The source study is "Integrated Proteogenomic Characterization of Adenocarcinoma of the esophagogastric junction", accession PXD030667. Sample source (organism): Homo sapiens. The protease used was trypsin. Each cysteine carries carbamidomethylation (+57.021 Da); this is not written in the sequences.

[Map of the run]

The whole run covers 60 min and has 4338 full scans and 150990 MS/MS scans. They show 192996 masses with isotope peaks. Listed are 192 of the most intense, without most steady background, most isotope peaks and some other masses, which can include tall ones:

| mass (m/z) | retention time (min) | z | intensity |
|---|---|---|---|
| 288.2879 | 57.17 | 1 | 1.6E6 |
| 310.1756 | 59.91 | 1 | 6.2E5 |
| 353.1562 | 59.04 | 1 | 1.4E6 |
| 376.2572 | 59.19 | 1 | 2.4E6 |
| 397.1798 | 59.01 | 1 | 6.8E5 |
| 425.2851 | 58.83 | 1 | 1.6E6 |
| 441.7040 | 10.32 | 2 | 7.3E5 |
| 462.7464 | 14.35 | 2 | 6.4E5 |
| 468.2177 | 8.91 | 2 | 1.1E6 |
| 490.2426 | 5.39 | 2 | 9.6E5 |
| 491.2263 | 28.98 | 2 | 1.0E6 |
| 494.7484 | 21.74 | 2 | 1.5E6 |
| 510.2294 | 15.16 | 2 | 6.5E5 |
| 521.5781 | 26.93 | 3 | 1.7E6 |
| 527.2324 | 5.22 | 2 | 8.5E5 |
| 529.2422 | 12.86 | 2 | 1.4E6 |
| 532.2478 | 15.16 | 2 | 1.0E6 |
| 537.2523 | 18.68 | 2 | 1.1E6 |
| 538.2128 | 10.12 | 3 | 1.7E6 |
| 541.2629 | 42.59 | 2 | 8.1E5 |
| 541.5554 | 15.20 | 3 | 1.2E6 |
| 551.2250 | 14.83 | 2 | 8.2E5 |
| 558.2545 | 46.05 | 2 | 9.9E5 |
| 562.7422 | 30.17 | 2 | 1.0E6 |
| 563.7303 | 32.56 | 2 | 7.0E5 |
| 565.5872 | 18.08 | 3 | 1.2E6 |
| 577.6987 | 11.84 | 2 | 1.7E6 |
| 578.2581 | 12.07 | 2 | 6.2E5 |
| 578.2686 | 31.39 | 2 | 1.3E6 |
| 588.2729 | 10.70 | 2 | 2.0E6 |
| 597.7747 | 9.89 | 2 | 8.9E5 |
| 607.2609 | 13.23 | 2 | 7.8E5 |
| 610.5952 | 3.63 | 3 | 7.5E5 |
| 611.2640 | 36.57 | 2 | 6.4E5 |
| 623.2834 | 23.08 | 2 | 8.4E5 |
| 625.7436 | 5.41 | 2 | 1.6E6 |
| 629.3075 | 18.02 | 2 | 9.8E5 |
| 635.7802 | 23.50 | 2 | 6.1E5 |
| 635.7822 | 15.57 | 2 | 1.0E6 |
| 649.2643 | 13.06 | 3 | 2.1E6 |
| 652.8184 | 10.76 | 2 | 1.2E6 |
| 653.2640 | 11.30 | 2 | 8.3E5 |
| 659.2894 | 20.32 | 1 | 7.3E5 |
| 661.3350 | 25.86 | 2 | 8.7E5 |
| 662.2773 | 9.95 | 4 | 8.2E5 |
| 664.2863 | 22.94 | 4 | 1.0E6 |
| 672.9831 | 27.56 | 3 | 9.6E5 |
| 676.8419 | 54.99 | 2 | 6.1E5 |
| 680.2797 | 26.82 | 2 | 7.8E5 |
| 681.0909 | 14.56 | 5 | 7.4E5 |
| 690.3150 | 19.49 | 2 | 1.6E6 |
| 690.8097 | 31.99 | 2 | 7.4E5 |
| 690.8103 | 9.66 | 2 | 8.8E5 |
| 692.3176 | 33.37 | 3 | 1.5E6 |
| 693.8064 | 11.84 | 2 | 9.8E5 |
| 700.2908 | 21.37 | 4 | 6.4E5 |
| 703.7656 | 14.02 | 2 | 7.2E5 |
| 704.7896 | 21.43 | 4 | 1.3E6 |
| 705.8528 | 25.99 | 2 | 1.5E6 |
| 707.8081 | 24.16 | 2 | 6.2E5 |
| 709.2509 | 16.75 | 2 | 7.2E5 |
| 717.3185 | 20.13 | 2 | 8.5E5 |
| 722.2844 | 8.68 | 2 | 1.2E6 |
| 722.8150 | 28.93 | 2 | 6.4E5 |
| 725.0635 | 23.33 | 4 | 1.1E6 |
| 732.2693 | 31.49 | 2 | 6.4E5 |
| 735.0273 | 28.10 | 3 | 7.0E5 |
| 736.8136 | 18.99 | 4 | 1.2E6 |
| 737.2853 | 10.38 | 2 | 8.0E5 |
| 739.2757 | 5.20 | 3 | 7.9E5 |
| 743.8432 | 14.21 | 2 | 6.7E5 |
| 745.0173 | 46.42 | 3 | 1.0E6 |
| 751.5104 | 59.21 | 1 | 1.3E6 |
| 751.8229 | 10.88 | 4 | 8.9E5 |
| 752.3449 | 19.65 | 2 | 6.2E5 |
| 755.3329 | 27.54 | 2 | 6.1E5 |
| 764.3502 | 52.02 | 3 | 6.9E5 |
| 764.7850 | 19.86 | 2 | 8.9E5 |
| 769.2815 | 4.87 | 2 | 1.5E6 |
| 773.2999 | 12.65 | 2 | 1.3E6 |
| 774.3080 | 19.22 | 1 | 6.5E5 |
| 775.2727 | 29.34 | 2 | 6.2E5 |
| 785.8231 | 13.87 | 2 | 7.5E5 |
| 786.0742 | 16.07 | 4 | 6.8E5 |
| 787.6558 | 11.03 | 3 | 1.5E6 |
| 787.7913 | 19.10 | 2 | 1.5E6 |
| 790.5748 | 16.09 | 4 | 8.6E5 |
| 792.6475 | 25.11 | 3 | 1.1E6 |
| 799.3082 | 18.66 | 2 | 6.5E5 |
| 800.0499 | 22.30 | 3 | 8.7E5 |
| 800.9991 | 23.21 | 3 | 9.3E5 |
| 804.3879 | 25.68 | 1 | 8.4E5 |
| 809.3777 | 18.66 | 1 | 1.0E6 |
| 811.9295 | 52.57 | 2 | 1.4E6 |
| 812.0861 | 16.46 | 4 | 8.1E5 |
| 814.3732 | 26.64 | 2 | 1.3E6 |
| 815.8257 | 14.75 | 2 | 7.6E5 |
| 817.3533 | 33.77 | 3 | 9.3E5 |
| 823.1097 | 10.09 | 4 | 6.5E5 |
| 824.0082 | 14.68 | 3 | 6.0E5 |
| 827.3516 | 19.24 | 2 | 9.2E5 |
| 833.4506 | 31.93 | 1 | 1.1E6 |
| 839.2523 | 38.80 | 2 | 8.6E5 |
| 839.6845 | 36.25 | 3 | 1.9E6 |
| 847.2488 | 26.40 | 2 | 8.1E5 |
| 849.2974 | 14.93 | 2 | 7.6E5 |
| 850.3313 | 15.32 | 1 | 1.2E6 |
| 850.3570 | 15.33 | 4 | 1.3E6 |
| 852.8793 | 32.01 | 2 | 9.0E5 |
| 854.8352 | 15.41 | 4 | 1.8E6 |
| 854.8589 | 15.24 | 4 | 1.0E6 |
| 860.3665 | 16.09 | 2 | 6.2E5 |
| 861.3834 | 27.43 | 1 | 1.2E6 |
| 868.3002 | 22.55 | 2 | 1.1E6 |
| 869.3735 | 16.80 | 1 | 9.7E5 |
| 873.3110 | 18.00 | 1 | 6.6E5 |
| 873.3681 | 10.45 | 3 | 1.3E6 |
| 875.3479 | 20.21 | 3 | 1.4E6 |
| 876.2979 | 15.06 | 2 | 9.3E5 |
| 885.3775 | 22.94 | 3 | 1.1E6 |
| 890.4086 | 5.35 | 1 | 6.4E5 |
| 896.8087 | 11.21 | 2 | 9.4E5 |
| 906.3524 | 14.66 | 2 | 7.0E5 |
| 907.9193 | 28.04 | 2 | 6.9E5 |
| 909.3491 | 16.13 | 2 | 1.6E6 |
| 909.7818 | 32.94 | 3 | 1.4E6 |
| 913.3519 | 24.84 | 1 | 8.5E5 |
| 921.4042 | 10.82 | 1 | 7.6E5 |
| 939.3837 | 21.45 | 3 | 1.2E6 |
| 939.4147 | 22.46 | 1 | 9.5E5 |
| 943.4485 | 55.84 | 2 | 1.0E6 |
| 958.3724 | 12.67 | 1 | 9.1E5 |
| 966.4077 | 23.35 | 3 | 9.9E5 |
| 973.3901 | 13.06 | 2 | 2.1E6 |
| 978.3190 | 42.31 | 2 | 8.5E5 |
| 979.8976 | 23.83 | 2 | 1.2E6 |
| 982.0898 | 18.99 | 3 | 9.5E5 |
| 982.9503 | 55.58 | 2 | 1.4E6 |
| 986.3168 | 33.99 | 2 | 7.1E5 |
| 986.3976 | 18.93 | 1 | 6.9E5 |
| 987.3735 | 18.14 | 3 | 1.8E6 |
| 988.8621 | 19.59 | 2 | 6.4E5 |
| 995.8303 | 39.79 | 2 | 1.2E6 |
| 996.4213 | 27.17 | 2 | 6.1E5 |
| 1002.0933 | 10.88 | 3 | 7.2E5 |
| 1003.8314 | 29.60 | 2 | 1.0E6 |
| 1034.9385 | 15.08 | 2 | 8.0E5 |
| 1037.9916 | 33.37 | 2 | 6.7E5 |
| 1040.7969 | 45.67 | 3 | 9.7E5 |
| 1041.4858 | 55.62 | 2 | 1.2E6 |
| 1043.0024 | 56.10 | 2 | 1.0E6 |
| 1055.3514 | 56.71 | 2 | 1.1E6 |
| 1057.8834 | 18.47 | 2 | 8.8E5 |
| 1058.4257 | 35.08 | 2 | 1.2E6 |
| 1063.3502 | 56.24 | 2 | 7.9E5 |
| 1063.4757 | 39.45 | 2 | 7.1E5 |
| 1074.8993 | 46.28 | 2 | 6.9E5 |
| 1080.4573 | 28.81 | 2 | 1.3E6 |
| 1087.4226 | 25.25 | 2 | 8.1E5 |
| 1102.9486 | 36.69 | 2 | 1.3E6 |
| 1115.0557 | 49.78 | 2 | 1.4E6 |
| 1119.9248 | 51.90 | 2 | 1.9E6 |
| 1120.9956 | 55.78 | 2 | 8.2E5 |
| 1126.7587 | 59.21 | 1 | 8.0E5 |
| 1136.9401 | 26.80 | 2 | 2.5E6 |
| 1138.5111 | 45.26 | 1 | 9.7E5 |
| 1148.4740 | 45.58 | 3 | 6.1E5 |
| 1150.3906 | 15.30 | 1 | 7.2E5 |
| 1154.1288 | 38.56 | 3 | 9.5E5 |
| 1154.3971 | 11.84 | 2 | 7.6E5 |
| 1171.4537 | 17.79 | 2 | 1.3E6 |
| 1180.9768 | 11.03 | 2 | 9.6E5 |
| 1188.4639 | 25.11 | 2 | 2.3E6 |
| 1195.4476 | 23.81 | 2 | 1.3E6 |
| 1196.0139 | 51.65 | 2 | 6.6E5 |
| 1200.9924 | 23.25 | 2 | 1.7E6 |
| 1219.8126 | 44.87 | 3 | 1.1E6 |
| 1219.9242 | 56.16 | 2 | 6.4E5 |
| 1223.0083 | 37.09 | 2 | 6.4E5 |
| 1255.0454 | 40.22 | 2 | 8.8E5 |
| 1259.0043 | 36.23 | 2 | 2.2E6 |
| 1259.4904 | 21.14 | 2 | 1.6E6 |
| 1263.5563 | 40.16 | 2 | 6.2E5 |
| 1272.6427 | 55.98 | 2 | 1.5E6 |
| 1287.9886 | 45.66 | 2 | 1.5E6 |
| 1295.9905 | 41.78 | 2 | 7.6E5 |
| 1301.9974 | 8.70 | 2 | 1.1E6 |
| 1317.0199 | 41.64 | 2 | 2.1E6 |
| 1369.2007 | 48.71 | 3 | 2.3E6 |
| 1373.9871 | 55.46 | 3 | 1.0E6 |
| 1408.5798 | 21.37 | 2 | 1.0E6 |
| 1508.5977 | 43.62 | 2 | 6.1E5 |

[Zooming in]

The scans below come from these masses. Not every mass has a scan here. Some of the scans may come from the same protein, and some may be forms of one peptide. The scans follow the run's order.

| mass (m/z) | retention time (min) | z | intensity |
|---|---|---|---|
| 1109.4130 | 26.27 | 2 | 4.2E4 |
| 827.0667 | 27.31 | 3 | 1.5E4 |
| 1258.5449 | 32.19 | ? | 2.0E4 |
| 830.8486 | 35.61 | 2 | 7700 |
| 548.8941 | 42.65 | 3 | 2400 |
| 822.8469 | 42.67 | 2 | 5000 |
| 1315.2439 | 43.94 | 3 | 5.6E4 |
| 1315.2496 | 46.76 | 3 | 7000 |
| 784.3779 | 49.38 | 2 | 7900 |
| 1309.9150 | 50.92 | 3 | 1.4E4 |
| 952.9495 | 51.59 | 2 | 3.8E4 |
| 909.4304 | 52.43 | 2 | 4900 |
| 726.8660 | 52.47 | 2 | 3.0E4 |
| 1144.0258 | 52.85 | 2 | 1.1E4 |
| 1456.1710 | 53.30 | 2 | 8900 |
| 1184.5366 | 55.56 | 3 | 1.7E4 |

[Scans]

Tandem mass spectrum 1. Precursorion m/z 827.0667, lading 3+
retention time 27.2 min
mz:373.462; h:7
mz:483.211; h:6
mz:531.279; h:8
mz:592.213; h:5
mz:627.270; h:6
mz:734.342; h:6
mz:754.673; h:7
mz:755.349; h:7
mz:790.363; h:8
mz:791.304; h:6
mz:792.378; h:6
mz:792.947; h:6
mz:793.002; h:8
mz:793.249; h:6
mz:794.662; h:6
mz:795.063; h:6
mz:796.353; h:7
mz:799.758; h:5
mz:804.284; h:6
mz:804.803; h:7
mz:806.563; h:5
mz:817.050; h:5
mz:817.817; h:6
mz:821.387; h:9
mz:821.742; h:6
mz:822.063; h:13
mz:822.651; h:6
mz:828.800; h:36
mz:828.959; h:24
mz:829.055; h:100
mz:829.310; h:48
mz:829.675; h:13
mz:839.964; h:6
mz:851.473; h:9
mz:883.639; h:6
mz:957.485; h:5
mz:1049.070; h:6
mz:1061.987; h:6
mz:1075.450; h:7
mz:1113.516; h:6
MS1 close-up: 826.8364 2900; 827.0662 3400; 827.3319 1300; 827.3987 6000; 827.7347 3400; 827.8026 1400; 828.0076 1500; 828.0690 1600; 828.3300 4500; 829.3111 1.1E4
Peak assignments: [(851.473, "y_8+"), (1113.516, "y_20++"), (821.387, "parent-NH3+++")]
Putative peptide: RPAGSVQNPVY(ph)HNQPLNPAPSR, toss-up / RPAGS(ph)VQNPVYHNQPLNPAPSR, long shot
Protein: Epidermal growth factor receptor (EGFR, P00533), if the peptide is right

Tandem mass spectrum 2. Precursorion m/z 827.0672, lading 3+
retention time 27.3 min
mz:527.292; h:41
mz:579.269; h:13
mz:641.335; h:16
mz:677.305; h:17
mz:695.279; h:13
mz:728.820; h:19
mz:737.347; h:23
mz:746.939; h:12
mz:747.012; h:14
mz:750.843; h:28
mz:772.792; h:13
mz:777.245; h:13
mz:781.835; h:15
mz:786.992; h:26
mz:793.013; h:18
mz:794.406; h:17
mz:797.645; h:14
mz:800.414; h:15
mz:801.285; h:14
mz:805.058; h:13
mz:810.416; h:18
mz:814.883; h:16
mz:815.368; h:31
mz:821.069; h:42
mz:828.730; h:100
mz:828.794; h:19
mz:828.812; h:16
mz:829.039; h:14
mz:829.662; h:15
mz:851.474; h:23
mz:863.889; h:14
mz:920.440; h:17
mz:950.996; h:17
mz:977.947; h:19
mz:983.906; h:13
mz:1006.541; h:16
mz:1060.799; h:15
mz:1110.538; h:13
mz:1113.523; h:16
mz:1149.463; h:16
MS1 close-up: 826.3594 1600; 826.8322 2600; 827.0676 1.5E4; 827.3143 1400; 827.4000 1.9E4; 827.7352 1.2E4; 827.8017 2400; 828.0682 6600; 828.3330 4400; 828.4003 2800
Peak assignments: [(527.292, "y_5+"), (641.335, "y_6+"), (851.474, "y_8+"), (1113.523, "y_20++"), (810.416, "b_8+"), (1006.541, "b_10+"), (750.843, "b_13++"), (728.820, "y_12-NH3++"), (794.406, "parent-H3PO4+++"), (821.069, "parent-H2O+++")]
Putative peptide: RPAGSVQNPVY(ph)HNQPLNPAPSR, very likely
Protein: Epidermal growth factor receptor (EGFR, P00533)

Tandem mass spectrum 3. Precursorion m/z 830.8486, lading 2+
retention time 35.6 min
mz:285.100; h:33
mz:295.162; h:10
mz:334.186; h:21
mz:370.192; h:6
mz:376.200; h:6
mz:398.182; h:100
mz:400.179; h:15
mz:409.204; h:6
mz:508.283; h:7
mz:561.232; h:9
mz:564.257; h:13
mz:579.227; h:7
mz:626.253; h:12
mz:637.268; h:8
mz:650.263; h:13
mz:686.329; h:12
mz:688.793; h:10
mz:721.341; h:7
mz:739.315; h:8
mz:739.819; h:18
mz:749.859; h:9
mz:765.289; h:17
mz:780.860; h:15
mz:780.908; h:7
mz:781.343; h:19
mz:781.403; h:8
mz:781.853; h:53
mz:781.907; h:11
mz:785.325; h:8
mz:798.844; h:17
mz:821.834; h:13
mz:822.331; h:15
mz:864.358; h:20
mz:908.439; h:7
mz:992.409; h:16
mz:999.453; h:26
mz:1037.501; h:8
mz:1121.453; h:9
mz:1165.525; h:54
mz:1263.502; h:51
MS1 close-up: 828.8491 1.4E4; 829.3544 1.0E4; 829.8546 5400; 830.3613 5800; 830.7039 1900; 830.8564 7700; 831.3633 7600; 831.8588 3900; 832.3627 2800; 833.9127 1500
Peak assignments: [(686.329, "y_5+"), (999.453, "y_8+"), (1263.502, "y_10+"), (688.793, "y_11++"), (285.100, "b_2+"), (398.182, "b_3+"), (1165.525, "y_10-H3PO4+"), (334.186, "b_3-CH4SO+"), (564.257, "b_5-H3PO4+"), (370.192, "a_3+"), (781.853, "parent-H3PO4++"), (798.844, "parent-CH4SO++"), (821.834, "parent-H2O++"), (822.331, "parent-NH3++")]
Putative peptide: M(ox)HLPS(ph)PTDSNFYR, very likely
Protein: Epidermal growth factor receptor (EGFR, P00533)

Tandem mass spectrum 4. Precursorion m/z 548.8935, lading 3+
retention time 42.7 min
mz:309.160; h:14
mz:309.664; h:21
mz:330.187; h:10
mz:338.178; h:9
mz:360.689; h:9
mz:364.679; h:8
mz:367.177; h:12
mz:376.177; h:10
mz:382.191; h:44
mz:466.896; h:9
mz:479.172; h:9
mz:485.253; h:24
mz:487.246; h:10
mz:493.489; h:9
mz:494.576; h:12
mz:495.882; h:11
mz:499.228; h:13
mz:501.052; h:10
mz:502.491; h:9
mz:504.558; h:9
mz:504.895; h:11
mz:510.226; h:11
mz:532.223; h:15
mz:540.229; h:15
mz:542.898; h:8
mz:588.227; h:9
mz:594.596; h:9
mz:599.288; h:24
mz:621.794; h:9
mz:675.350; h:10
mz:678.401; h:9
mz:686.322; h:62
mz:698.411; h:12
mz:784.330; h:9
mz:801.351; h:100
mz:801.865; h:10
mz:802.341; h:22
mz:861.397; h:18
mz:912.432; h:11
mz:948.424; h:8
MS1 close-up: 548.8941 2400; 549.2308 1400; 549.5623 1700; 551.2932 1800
Peak assignments: [(338.178, "y_2+"), (485.253, "y_3+"), (599.288, "y_4+"), (686.322, "y_5+"), (801.351, "y_6+"), (382.191, "b_3+"), (784.330, "y_6-NH3+"), (861.397, "b_8-H3PO4+"), (948.424, "b_9-H3PO4+"), (542.898, "parent-H2O+++")]
Putative peptide: MHLPS(ph)PTDSNFYR, very likely
Protein: Epidermal growth factor receptor (EGFR, P00533)

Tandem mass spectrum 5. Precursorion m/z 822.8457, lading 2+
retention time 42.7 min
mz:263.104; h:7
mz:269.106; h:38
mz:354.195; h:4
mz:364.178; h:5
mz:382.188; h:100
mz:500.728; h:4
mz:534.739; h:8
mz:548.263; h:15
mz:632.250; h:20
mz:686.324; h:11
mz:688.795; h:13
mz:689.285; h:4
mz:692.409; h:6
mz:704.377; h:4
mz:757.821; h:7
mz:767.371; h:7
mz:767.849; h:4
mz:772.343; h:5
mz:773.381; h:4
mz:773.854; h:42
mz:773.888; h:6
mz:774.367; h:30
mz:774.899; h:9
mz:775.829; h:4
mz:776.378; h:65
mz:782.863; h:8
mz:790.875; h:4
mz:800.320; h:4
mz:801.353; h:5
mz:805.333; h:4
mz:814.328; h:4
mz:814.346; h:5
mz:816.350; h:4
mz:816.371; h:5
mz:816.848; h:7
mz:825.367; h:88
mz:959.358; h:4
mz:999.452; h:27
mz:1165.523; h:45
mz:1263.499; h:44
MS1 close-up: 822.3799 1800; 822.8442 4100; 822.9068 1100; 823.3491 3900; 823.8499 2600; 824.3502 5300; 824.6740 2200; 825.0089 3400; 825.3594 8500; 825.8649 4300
Same neutral mass as scan 4, at another charge and at about the same time. Recurring here: that scan's b_3+, y_5+ and y_6+.
Peak assignments: [(686.324, "y_5+"), (801.353, "y_6+"), (999.452, "y_8+"), (1263.499, "y_10+"), (632.250, "y_10++"), (688.795, "y_11++"), (269.106, "b_2+"), (382.188, "b_3+"), (959.358, "b_8+"), (534.739, "y_9-H3PO4++"), (1165.523, "y_10-H3PO4+"), (364.178, "b_3-H2O+"), (548.263, "b_5-H3PO4+"), (354.195, "a_3+"), (773.854, "parent-H3PO4++"), (814.328, "parent-NH3++")]
Putative peptide: MHLPS(ph)PTDSNFYR, near certain
Protein: Epidermal growth factor receptor (EGFR, P00533)

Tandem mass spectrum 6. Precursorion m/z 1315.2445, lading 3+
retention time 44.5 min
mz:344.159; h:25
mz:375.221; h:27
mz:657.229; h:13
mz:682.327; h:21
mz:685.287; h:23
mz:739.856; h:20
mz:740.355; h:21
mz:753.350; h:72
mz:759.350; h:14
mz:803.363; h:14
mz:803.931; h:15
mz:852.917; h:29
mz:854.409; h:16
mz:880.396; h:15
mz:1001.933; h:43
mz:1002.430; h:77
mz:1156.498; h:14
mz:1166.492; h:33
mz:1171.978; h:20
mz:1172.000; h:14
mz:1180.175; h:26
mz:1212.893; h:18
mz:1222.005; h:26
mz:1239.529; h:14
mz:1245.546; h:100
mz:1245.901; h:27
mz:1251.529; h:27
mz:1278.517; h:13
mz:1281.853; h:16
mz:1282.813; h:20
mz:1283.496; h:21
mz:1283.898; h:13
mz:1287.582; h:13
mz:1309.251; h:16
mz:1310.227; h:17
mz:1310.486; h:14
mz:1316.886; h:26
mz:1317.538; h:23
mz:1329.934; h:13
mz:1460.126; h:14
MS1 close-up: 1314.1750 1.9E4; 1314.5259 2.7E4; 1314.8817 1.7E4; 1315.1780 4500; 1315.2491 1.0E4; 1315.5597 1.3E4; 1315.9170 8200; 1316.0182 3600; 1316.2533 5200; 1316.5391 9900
Peak assignments: [(753.350, "y_6+"), (854.409, "y_7+"), (1001.933, "y_18++"), (1166.492, "y_22++"), (682.327, "b_6+"), (1156.498, "b_11+"), (1222.005, "y_23-NH3++"), (880.396, "b_9-NH3+"), (1309.251, "parent-H2O+++"), (1002.430, "y_18++ M+1")]
Putative peptide: (pyro)-QVPVM(ox)QGTGMQGASIQGGSQPGGFS(ph)PGQNQVTPQDHEK, toss-up / (pyro)-QVPVMQGTGM(ox)QGASIQGGSQPGGFS(ph)PGQNQVTPQDHEK, long shot
Protein: Cleavage stimulation factor subunit 2 (CSTF2, P33240), if the peptide is right

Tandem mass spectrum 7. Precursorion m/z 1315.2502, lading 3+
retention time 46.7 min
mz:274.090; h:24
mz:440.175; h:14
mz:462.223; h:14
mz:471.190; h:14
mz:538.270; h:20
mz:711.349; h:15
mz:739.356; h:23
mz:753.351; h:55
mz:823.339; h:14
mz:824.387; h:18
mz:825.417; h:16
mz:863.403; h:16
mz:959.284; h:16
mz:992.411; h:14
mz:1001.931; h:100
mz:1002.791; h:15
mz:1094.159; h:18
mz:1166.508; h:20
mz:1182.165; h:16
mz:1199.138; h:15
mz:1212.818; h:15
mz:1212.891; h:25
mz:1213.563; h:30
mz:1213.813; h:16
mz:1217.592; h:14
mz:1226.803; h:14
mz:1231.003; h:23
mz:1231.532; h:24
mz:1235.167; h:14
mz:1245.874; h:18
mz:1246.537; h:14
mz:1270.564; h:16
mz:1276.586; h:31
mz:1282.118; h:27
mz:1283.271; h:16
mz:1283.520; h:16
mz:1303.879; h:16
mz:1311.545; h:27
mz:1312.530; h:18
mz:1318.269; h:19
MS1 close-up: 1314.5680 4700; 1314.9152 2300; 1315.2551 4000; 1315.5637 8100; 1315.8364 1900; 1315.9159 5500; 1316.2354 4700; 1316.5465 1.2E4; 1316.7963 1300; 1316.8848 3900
Peak assignments: [(753.351, "y_6+"), (739.356, "y_13++"), (1001.931, "y_18++"), (1166.508, "y_22++"), (538.270, "b_5+"), (824.387, "b_8+"), (863.403, "b_9-H2O+")]
Putative peptide: (pyro)-QVPVMQGTGM(ox)QGASIQGGSQPGGFS(ph)PGQNQVTPQDHEK, toss-up / (pyro)-QVPVMQGTGM(ox)QGASIQGGSQPGGFSPGQNQVT(ph)PQDHEK, long shot
Protein: Cleavage stimulation factor subunit 2 (CSTF2, P33240), if the peptide is right

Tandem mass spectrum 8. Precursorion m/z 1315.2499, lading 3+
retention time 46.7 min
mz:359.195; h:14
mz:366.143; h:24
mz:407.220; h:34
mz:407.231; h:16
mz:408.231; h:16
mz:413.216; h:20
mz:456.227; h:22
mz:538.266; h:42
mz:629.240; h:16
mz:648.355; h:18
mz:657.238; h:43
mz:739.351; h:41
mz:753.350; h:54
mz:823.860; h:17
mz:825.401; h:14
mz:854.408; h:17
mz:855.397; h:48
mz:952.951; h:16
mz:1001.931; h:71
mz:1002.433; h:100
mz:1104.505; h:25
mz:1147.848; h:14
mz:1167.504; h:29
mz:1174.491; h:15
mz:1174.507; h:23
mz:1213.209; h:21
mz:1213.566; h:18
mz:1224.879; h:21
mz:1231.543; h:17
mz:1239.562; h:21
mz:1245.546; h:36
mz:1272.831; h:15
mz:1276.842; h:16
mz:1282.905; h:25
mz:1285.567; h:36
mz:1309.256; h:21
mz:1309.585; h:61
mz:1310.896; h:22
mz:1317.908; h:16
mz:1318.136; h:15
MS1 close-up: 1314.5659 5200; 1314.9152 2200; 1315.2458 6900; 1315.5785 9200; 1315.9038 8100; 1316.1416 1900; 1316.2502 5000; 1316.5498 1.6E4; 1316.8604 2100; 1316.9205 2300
Peak assignments: [(413.216, "y_3+"), (753.350, "y_6+"), (854.408, "y_7+"), (739.351, "y_13++"), (1001.931, "y_18++"), (407.231, "b_4+"), (538.266, "b_5+"), (952.951, "y_18-H3PO4++"), (1309.256, "parent-H2O+++"), (1309.585, "parent-NH3+++"), (456.227, "int(PVMQ)"), (1002.433, "y_18++ M+1")]
Putative peptide: (pyro)-QVPVMQGTGM(ox)QGASIQGGSQPGGFS(ph)PGQNQVTPQDHEK, toss-up
Protein: Cleavage stimulation factor subunit 2 (CSTF2, P33240), if the peptide is right

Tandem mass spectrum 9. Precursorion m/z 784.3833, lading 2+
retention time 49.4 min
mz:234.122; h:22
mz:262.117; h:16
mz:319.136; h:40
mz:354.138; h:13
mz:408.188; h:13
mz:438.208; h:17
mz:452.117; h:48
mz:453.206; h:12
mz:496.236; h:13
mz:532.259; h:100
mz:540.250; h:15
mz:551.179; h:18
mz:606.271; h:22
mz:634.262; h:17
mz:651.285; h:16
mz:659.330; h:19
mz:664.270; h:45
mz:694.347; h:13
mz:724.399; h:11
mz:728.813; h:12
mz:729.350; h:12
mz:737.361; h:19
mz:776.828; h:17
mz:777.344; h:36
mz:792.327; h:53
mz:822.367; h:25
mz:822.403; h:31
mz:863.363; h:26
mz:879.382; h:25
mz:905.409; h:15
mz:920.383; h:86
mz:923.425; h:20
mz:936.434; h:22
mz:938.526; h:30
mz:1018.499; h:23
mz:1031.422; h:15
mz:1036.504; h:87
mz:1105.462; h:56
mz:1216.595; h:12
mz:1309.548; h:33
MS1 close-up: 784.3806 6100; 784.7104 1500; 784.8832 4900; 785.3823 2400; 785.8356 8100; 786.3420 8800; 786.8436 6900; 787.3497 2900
Peak assignments: [(532.259, "y_5+"), (822.367, "b_7+"), (923.425, "b_8+"), (1036.504, "b_9+"), (1309.548, "y_12-NH3+"), (724.399, "b_7-H3PO4+"), (905.409, "b_8-H2O+"), (453.206, "b_8-H2O++"), (938.526, "b_9-H3PO4+"), (1018.499, "b_9-H2O+"), (1216.595, "b_11-H2O+"), (659.330, "b_12-H2O++")]
Putative peptide: KLS(ph)GDQITLPTTVD, toss-up
Protein: Receptor-binding cancer antigen expressed on SiSo cells (EBAG9, O00559), if the peptide is right

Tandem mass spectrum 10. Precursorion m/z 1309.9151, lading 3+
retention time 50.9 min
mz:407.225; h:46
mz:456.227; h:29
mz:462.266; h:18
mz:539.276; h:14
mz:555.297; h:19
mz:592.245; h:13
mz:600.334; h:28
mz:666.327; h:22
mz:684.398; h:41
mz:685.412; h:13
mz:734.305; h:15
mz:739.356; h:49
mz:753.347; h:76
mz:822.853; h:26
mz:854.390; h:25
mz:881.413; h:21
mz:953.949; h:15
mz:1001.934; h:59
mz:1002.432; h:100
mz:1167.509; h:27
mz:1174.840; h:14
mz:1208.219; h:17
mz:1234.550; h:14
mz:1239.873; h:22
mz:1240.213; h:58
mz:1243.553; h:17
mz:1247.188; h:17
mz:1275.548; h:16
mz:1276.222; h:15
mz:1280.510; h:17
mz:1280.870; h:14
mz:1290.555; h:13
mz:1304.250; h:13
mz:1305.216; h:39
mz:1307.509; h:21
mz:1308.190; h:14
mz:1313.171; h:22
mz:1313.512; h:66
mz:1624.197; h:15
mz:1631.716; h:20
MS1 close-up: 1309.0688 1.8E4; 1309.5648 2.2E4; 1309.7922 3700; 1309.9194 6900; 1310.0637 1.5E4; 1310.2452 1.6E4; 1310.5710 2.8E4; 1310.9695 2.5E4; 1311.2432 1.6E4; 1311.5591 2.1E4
Peak assignments: [(753.347, "y_6+"), (854.390, "y_7+"), (739.356, "y_13++"), (822.853, "y_14++"), (1001.934, "y_18++"), (1631.716, "y_32++"), (407.225, "b_4+"), (666.327, "b_6+"), (881.413, "b_9+"), (1304.250, "parent-NH3+++"), (456.227, "int(PVMQ)"), (1002.432, "y_18++ M+1")]
Putative peptide: (pyro)-QVPVMQGTGMQGASIQGGSQPGGFS(ph)PGQNQVTPQDHEK, toss-up
Protein: Cleavage stimulation factor subunit 2 (CSTF2, P33240), if the peptide is right

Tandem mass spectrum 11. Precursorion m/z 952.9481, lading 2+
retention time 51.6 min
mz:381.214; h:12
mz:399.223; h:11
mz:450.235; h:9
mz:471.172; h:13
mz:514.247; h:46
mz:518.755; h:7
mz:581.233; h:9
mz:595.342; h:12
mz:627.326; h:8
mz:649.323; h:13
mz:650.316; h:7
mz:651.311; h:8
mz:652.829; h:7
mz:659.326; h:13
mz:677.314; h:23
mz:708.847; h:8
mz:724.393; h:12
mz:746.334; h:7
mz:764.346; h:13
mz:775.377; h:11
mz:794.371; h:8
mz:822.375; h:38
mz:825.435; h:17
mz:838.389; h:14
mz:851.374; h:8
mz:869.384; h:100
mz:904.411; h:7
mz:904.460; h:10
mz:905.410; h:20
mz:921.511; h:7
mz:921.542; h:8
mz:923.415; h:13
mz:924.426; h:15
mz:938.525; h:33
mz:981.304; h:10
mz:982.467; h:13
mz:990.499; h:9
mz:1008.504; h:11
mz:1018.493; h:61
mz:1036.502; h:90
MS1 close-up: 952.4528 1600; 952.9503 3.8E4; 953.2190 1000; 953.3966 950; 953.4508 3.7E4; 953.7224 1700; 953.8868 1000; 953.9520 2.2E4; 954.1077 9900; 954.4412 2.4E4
Peak assignments: [(471.172, "y_4+"), (869.384, "y_8+"), (982.467, "y_9+"), (581.233, "b_5+"), (822.375, "b_7+"), (923.415, "b_8+"), (1036.502, "b_9+"), (518.755, "b_9++"), (775.377, "b_14++"), (851.374, "y_8-H2O+"), (724.393, "b_7-H3PO4+"), (825.435, "b_8-H3PO4+"), (905.410, "b_8-H2O+"), (938.525, "b_9-H3PO4+"), (1018.493, "b_9-H2O+"), (659.326, "b_12-H2O++"), (1008.504, "a_9+"), (399.223, "int(PTTV)"), (514.247, "int(PTTVD)"), (677.314, "int(PTTVDY)"), (924.426, "b_8+ M+1")]
Putative peptide: KLS(ph)GDQITLPTTVDYSS, very likely
Protein: Receptor-binding cancer antigen expressed on SiSo cells (EBAG9, O00559)

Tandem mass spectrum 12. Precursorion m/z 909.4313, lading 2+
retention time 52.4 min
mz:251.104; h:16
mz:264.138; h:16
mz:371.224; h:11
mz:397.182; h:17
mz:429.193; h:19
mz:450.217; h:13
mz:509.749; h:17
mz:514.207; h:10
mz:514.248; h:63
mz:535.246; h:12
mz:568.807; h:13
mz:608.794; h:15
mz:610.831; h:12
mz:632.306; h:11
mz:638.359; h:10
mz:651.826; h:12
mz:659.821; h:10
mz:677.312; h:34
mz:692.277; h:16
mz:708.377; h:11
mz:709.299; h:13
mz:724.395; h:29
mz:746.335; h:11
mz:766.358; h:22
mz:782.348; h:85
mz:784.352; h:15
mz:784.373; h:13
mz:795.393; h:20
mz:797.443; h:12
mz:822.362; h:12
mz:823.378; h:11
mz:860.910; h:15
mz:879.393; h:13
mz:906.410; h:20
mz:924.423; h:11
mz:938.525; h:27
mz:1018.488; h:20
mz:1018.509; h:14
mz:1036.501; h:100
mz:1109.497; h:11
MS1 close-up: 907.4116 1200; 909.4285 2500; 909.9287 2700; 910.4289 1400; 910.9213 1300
Compared with scan 11, the neutral mass is about 87.03 Da lighter. Recurring here: scan 11's b_7+ and b_9+. Shifted by that mass: scan 11's y_8+ to 782.348 (y_7+ here).
Peak assignments: [(782.348, "y_7+"), (709.299, "b_6+"), (822.362, "b_7+"), (1036.501, "b_9+"), (251.104, "y_2-H2O+"), (692.277, "b_6-NH3+"), (724.395, "b_7-H3PO4+"), (906.410, "b_8-NH3+"), (938.525, "b_9-H3PO4+"), (1018.488, "b_9-H2O+"), (509.749, "b_9-H2O++"), (608.794, "b_11-H2O++"), (659.821, "b_12-NH3++"), (514.248, "int(PTTVD)"), (677.312, "int(PTTVDY)")]
Putative peptide: KLS(ph)GDQITLPTTVDYS, toss-up
Protein: Receptor-binding cancer antigen expressed on SiSo cells (EBAG9, O00559), if the peptide is right

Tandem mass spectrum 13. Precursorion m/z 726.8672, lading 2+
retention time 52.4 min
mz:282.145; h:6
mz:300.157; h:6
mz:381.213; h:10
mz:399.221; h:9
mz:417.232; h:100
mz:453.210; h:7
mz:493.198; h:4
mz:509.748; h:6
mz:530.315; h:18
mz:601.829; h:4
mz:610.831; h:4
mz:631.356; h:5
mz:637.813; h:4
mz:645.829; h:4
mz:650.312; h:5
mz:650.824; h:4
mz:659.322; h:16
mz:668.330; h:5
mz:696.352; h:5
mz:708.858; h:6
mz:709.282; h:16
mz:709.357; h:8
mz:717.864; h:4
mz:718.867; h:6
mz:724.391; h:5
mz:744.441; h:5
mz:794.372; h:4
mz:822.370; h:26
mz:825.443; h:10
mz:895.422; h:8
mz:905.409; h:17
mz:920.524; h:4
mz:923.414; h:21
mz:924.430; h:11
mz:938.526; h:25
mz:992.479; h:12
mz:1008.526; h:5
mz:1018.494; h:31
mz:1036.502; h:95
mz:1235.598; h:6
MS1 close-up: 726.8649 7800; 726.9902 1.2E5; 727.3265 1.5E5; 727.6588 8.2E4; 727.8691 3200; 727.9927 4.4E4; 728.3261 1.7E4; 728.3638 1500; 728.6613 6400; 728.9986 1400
Compared with scan 11, this peptide measures about 452.16 Da lighter. Recurring here: scan 11's b_7+, b_8+ and b_9+. Moved by the same mass: that scan's y_8+ to 417.232 (y_4+ here), y_9+ to 530.315 (y_5+ here).
Peak assignments: [(417.232, "y_4+"), (530.315, "y_5+"), (631.356, "y_6+"), (744.441, "y_7+"), (709.282, "b_6+"), (822.370, "b_7+"), (923.414, "b_8+"), (1036.502, "b_9+"), (668.330, "b_12++"), (399.221, "y_4-H2O+"), (724.391, "b_7-H3PO4+"), (825.443, "b_8-H3PO4+"), (905.409, "b_8-H2O+"), (453.210, "b_8-H2O++"), (938.526, "b_9-H3PO4+"), (1018.494, "b_9-H2O+"), (509.748, "b_9-H2O++"), (659.322, "b_12-H2O++"), (794.372, "a_7+"), (895.422, "a_8+"), (717.864, "parent-H2O++")]
Putative peptide: KLS(ph)GDQITLPTTV, very likely
Protein: Receptor-binding cancer antigen expressed on SiSo cells (EBAG9, O00559)

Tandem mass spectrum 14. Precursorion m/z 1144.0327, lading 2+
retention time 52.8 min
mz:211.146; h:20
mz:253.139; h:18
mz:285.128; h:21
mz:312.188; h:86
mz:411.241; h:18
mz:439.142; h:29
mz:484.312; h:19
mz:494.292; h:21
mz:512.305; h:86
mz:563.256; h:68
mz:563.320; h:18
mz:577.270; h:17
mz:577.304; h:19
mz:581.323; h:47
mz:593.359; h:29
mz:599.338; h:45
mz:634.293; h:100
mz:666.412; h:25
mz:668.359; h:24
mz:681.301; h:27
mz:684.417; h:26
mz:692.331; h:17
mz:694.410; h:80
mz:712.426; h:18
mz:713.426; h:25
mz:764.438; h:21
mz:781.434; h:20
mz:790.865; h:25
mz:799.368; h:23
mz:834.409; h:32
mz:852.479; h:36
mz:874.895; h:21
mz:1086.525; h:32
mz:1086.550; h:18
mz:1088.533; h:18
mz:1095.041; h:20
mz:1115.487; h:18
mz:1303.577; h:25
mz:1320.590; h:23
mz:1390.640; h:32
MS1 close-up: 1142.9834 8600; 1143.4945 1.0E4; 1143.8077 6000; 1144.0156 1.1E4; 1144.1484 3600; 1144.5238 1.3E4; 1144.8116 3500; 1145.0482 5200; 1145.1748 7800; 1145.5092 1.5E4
Peak assignments: [(563.256, "y_4+"), (634.293, "y_5+"), (834.409, "y_7+"), (312.188, "b_3+"), (512.305, "b_5+"), (599.338, "b_6+"), (712.426, "b_7+"), (1390.640, "y_13-H3PO4+"), (494.292, "b_5-H2O+"), (581.323, "b_6-H2O+"), (694.410, "b_7-H2O+"), (781.434, "b_8-H2O+"), (852.479, "b_9-H2O+"), (484.312, "a_5+"), (1095.041, "parent-H3PO4++")]
Putative peptide: TPLLSSLSATSNNS(ph)TVACIDR, toss-up / TPLLSSLSATS(ph)NNSTVACIDR, long shot / TPLLSSLS(ph)ATSNNSTVACIDR, long shot / TPLLSSLSAT(ph)SNNSTVACIDR, long shot
Protein: Epidermal growth factor receptor (EGFR, P00533)

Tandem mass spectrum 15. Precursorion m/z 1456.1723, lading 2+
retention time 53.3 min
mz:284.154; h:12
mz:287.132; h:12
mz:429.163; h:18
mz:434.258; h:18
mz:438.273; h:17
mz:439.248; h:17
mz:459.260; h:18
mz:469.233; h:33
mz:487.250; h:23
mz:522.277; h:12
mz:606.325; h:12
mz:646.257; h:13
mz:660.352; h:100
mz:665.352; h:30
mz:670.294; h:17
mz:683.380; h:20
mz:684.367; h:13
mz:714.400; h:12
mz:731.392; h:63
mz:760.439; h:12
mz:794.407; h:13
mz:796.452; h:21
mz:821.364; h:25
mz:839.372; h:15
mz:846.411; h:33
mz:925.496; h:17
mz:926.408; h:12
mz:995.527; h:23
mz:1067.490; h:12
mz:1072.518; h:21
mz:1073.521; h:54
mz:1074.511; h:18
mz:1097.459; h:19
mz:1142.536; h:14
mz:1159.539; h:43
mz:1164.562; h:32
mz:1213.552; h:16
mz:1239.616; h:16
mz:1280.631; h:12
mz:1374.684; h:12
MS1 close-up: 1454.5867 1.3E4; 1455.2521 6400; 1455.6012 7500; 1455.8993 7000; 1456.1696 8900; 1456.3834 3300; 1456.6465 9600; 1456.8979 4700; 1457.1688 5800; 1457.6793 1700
Peak assignments: [(434.258, "y_4+"), (660.352, "y_6+"), (731.392, "y_7+"), (846.411, "y_8+"), (1072.518, "y_10+"), (1159.539, "y_11+"), (487.250, "b_6+"), (683.380, "b_8+"), (796.452, "b_9+"), (925.496, "b_10+"), (1142.536, "y_11-NH3+"), (469.233, "b_6-H2O+"), (665.352, "b_8-H2O+"), (287.132, "int(GTGA)"), (429.163, "int(SPED)")]
Putative peptide: SLGTGAPVIES(ph)PYGETISPEDAPESISK, likely / SLGTGAPVIESPYGET(ph)ISPEDAPESISK, long shot
Protein: Cleavage stimulation factor subunit 2 (CSTF2, P33240), if the peptide is right

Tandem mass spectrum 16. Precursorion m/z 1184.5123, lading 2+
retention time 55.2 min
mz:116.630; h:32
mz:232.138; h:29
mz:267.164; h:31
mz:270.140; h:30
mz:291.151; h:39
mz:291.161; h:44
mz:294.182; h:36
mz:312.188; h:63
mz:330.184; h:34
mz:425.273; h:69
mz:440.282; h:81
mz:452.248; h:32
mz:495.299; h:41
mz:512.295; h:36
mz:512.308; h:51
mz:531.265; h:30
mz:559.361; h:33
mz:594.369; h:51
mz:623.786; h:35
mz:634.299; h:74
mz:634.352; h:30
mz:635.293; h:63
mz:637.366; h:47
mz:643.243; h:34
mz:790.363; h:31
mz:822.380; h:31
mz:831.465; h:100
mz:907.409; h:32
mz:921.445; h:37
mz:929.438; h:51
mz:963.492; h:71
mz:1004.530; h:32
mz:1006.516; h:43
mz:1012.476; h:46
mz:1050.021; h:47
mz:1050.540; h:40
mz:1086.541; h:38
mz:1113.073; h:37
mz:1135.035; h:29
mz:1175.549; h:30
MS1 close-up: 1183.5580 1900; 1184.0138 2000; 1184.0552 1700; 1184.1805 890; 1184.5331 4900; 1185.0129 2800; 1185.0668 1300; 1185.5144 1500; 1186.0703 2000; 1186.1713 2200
Peak assignments: [(634.299, "y_5+"), (921.445, "y_8+"), (312.188, "b_3+"), (425.273, "b_4+"), (512.308, "b_5+"), (294.182, "b_3-H2O+"), (1135.035, "parent-H3PO4++")]
Putative peptide: TPLLSSLS(ph)ATS(ph)NNSTVACIDR picked at isotope +1, long shot / TPLLSS(ph)LSATS(ph)NNSTVACIDR picked at isotope +1, long shot / TPLLSSLS(ph)AT(ph)SNNSTVACIDR picked at isotope +1, long shot / TPLLSS(ph)LS(ph)ATSNNSTVACIDR picked at isotope +1, long shot
Protein: Epidermal growth factor receptor (EGFR, P00533), if the peptide is right

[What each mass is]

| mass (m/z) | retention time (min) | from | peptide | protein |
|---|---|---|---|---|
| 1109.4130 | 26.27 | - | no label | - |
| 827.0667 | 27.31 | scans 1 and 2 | RPAGSVQNPVY(ph)HNQPLNPAPSR | EGFR |
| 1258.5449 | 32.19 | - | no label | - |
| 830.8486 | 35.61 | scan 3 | M(ox)HLPS(ph)PTDSNFYR | EGFR |
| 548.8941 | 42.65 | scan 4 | MHLPS(ph)PTDSNFYR | EGFR |
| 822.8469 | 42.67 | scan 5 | MHLPS(ph)PTDSNFYR | EGFR |
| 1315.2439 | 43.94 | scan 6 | (pyro)-QVPVM(ox)QGTGMQGASIQGGSQPGGFS(ph)PGQNQVTPQDHEK (only a guess) | CSTF2, if the peptide is right |
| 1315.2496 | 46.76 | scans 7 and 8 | (pyro)-QVPVMQGTGM(ox)QGASIQGGSQPGGFS(ph)PGQNQVTPQDHEK (uncertain) | CSTF2, if the peptide is right |
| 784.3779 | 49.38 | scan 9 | KLS(ph)GDQITLPTTVD (uncertain) | EBAG9, if the peptide is right |
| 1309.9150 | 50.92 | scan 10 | (pyro)-QVPVMQGTGMQGASIQGGSQPGGFS(ph)PGQNQVTPQDHEK (uncertain) | CSTF2, if the peptide is right |
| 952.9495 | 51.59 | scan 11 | KLS(ph)GDQITLPTTVDYSS | EBAG9 |
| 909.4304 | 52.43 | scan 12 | KLS(ph)GDQITLPTTVDYS (uncertain) | EBAG9, if the peptide is right |
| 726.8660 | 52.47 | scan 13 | KLS(ph)GDQITLPTTV | EBAG9 |
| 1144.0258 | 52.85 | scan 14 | TPLLSSLSATSNNS(ph)TVACIDR (site uncertain) | EGFR |
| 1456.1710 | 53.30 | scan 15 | SLGTGAPVIES(ph)PYGETISPEDAPESISK (uncertain) | CSTF2, if the peptide is right |
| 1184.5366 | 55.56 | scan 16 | TPLLSSLS(ph)ATS(ph)NNSTVACIDR picked at isotope +1 (only a guess) | EGFR, if the peptide is right |

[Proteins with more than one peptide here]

- Scans 2, 3, 4, 5 and 14: 3 peptides of Epidermal growth factor receptor (EGFR, P00533). These scans cover residues 987-999, 1032-1052 and 1100-1121 of its 1210 residues. Scans 1 and 16 may belong here too.
- Scans 11 and 13: 2 peptides of Receptor-binding cancer antigen expressed on SiSo cells (EBAG9, O00559). These scans cover residues 34-50 of its 213 residues. Scans 9 and 12 may belong here too.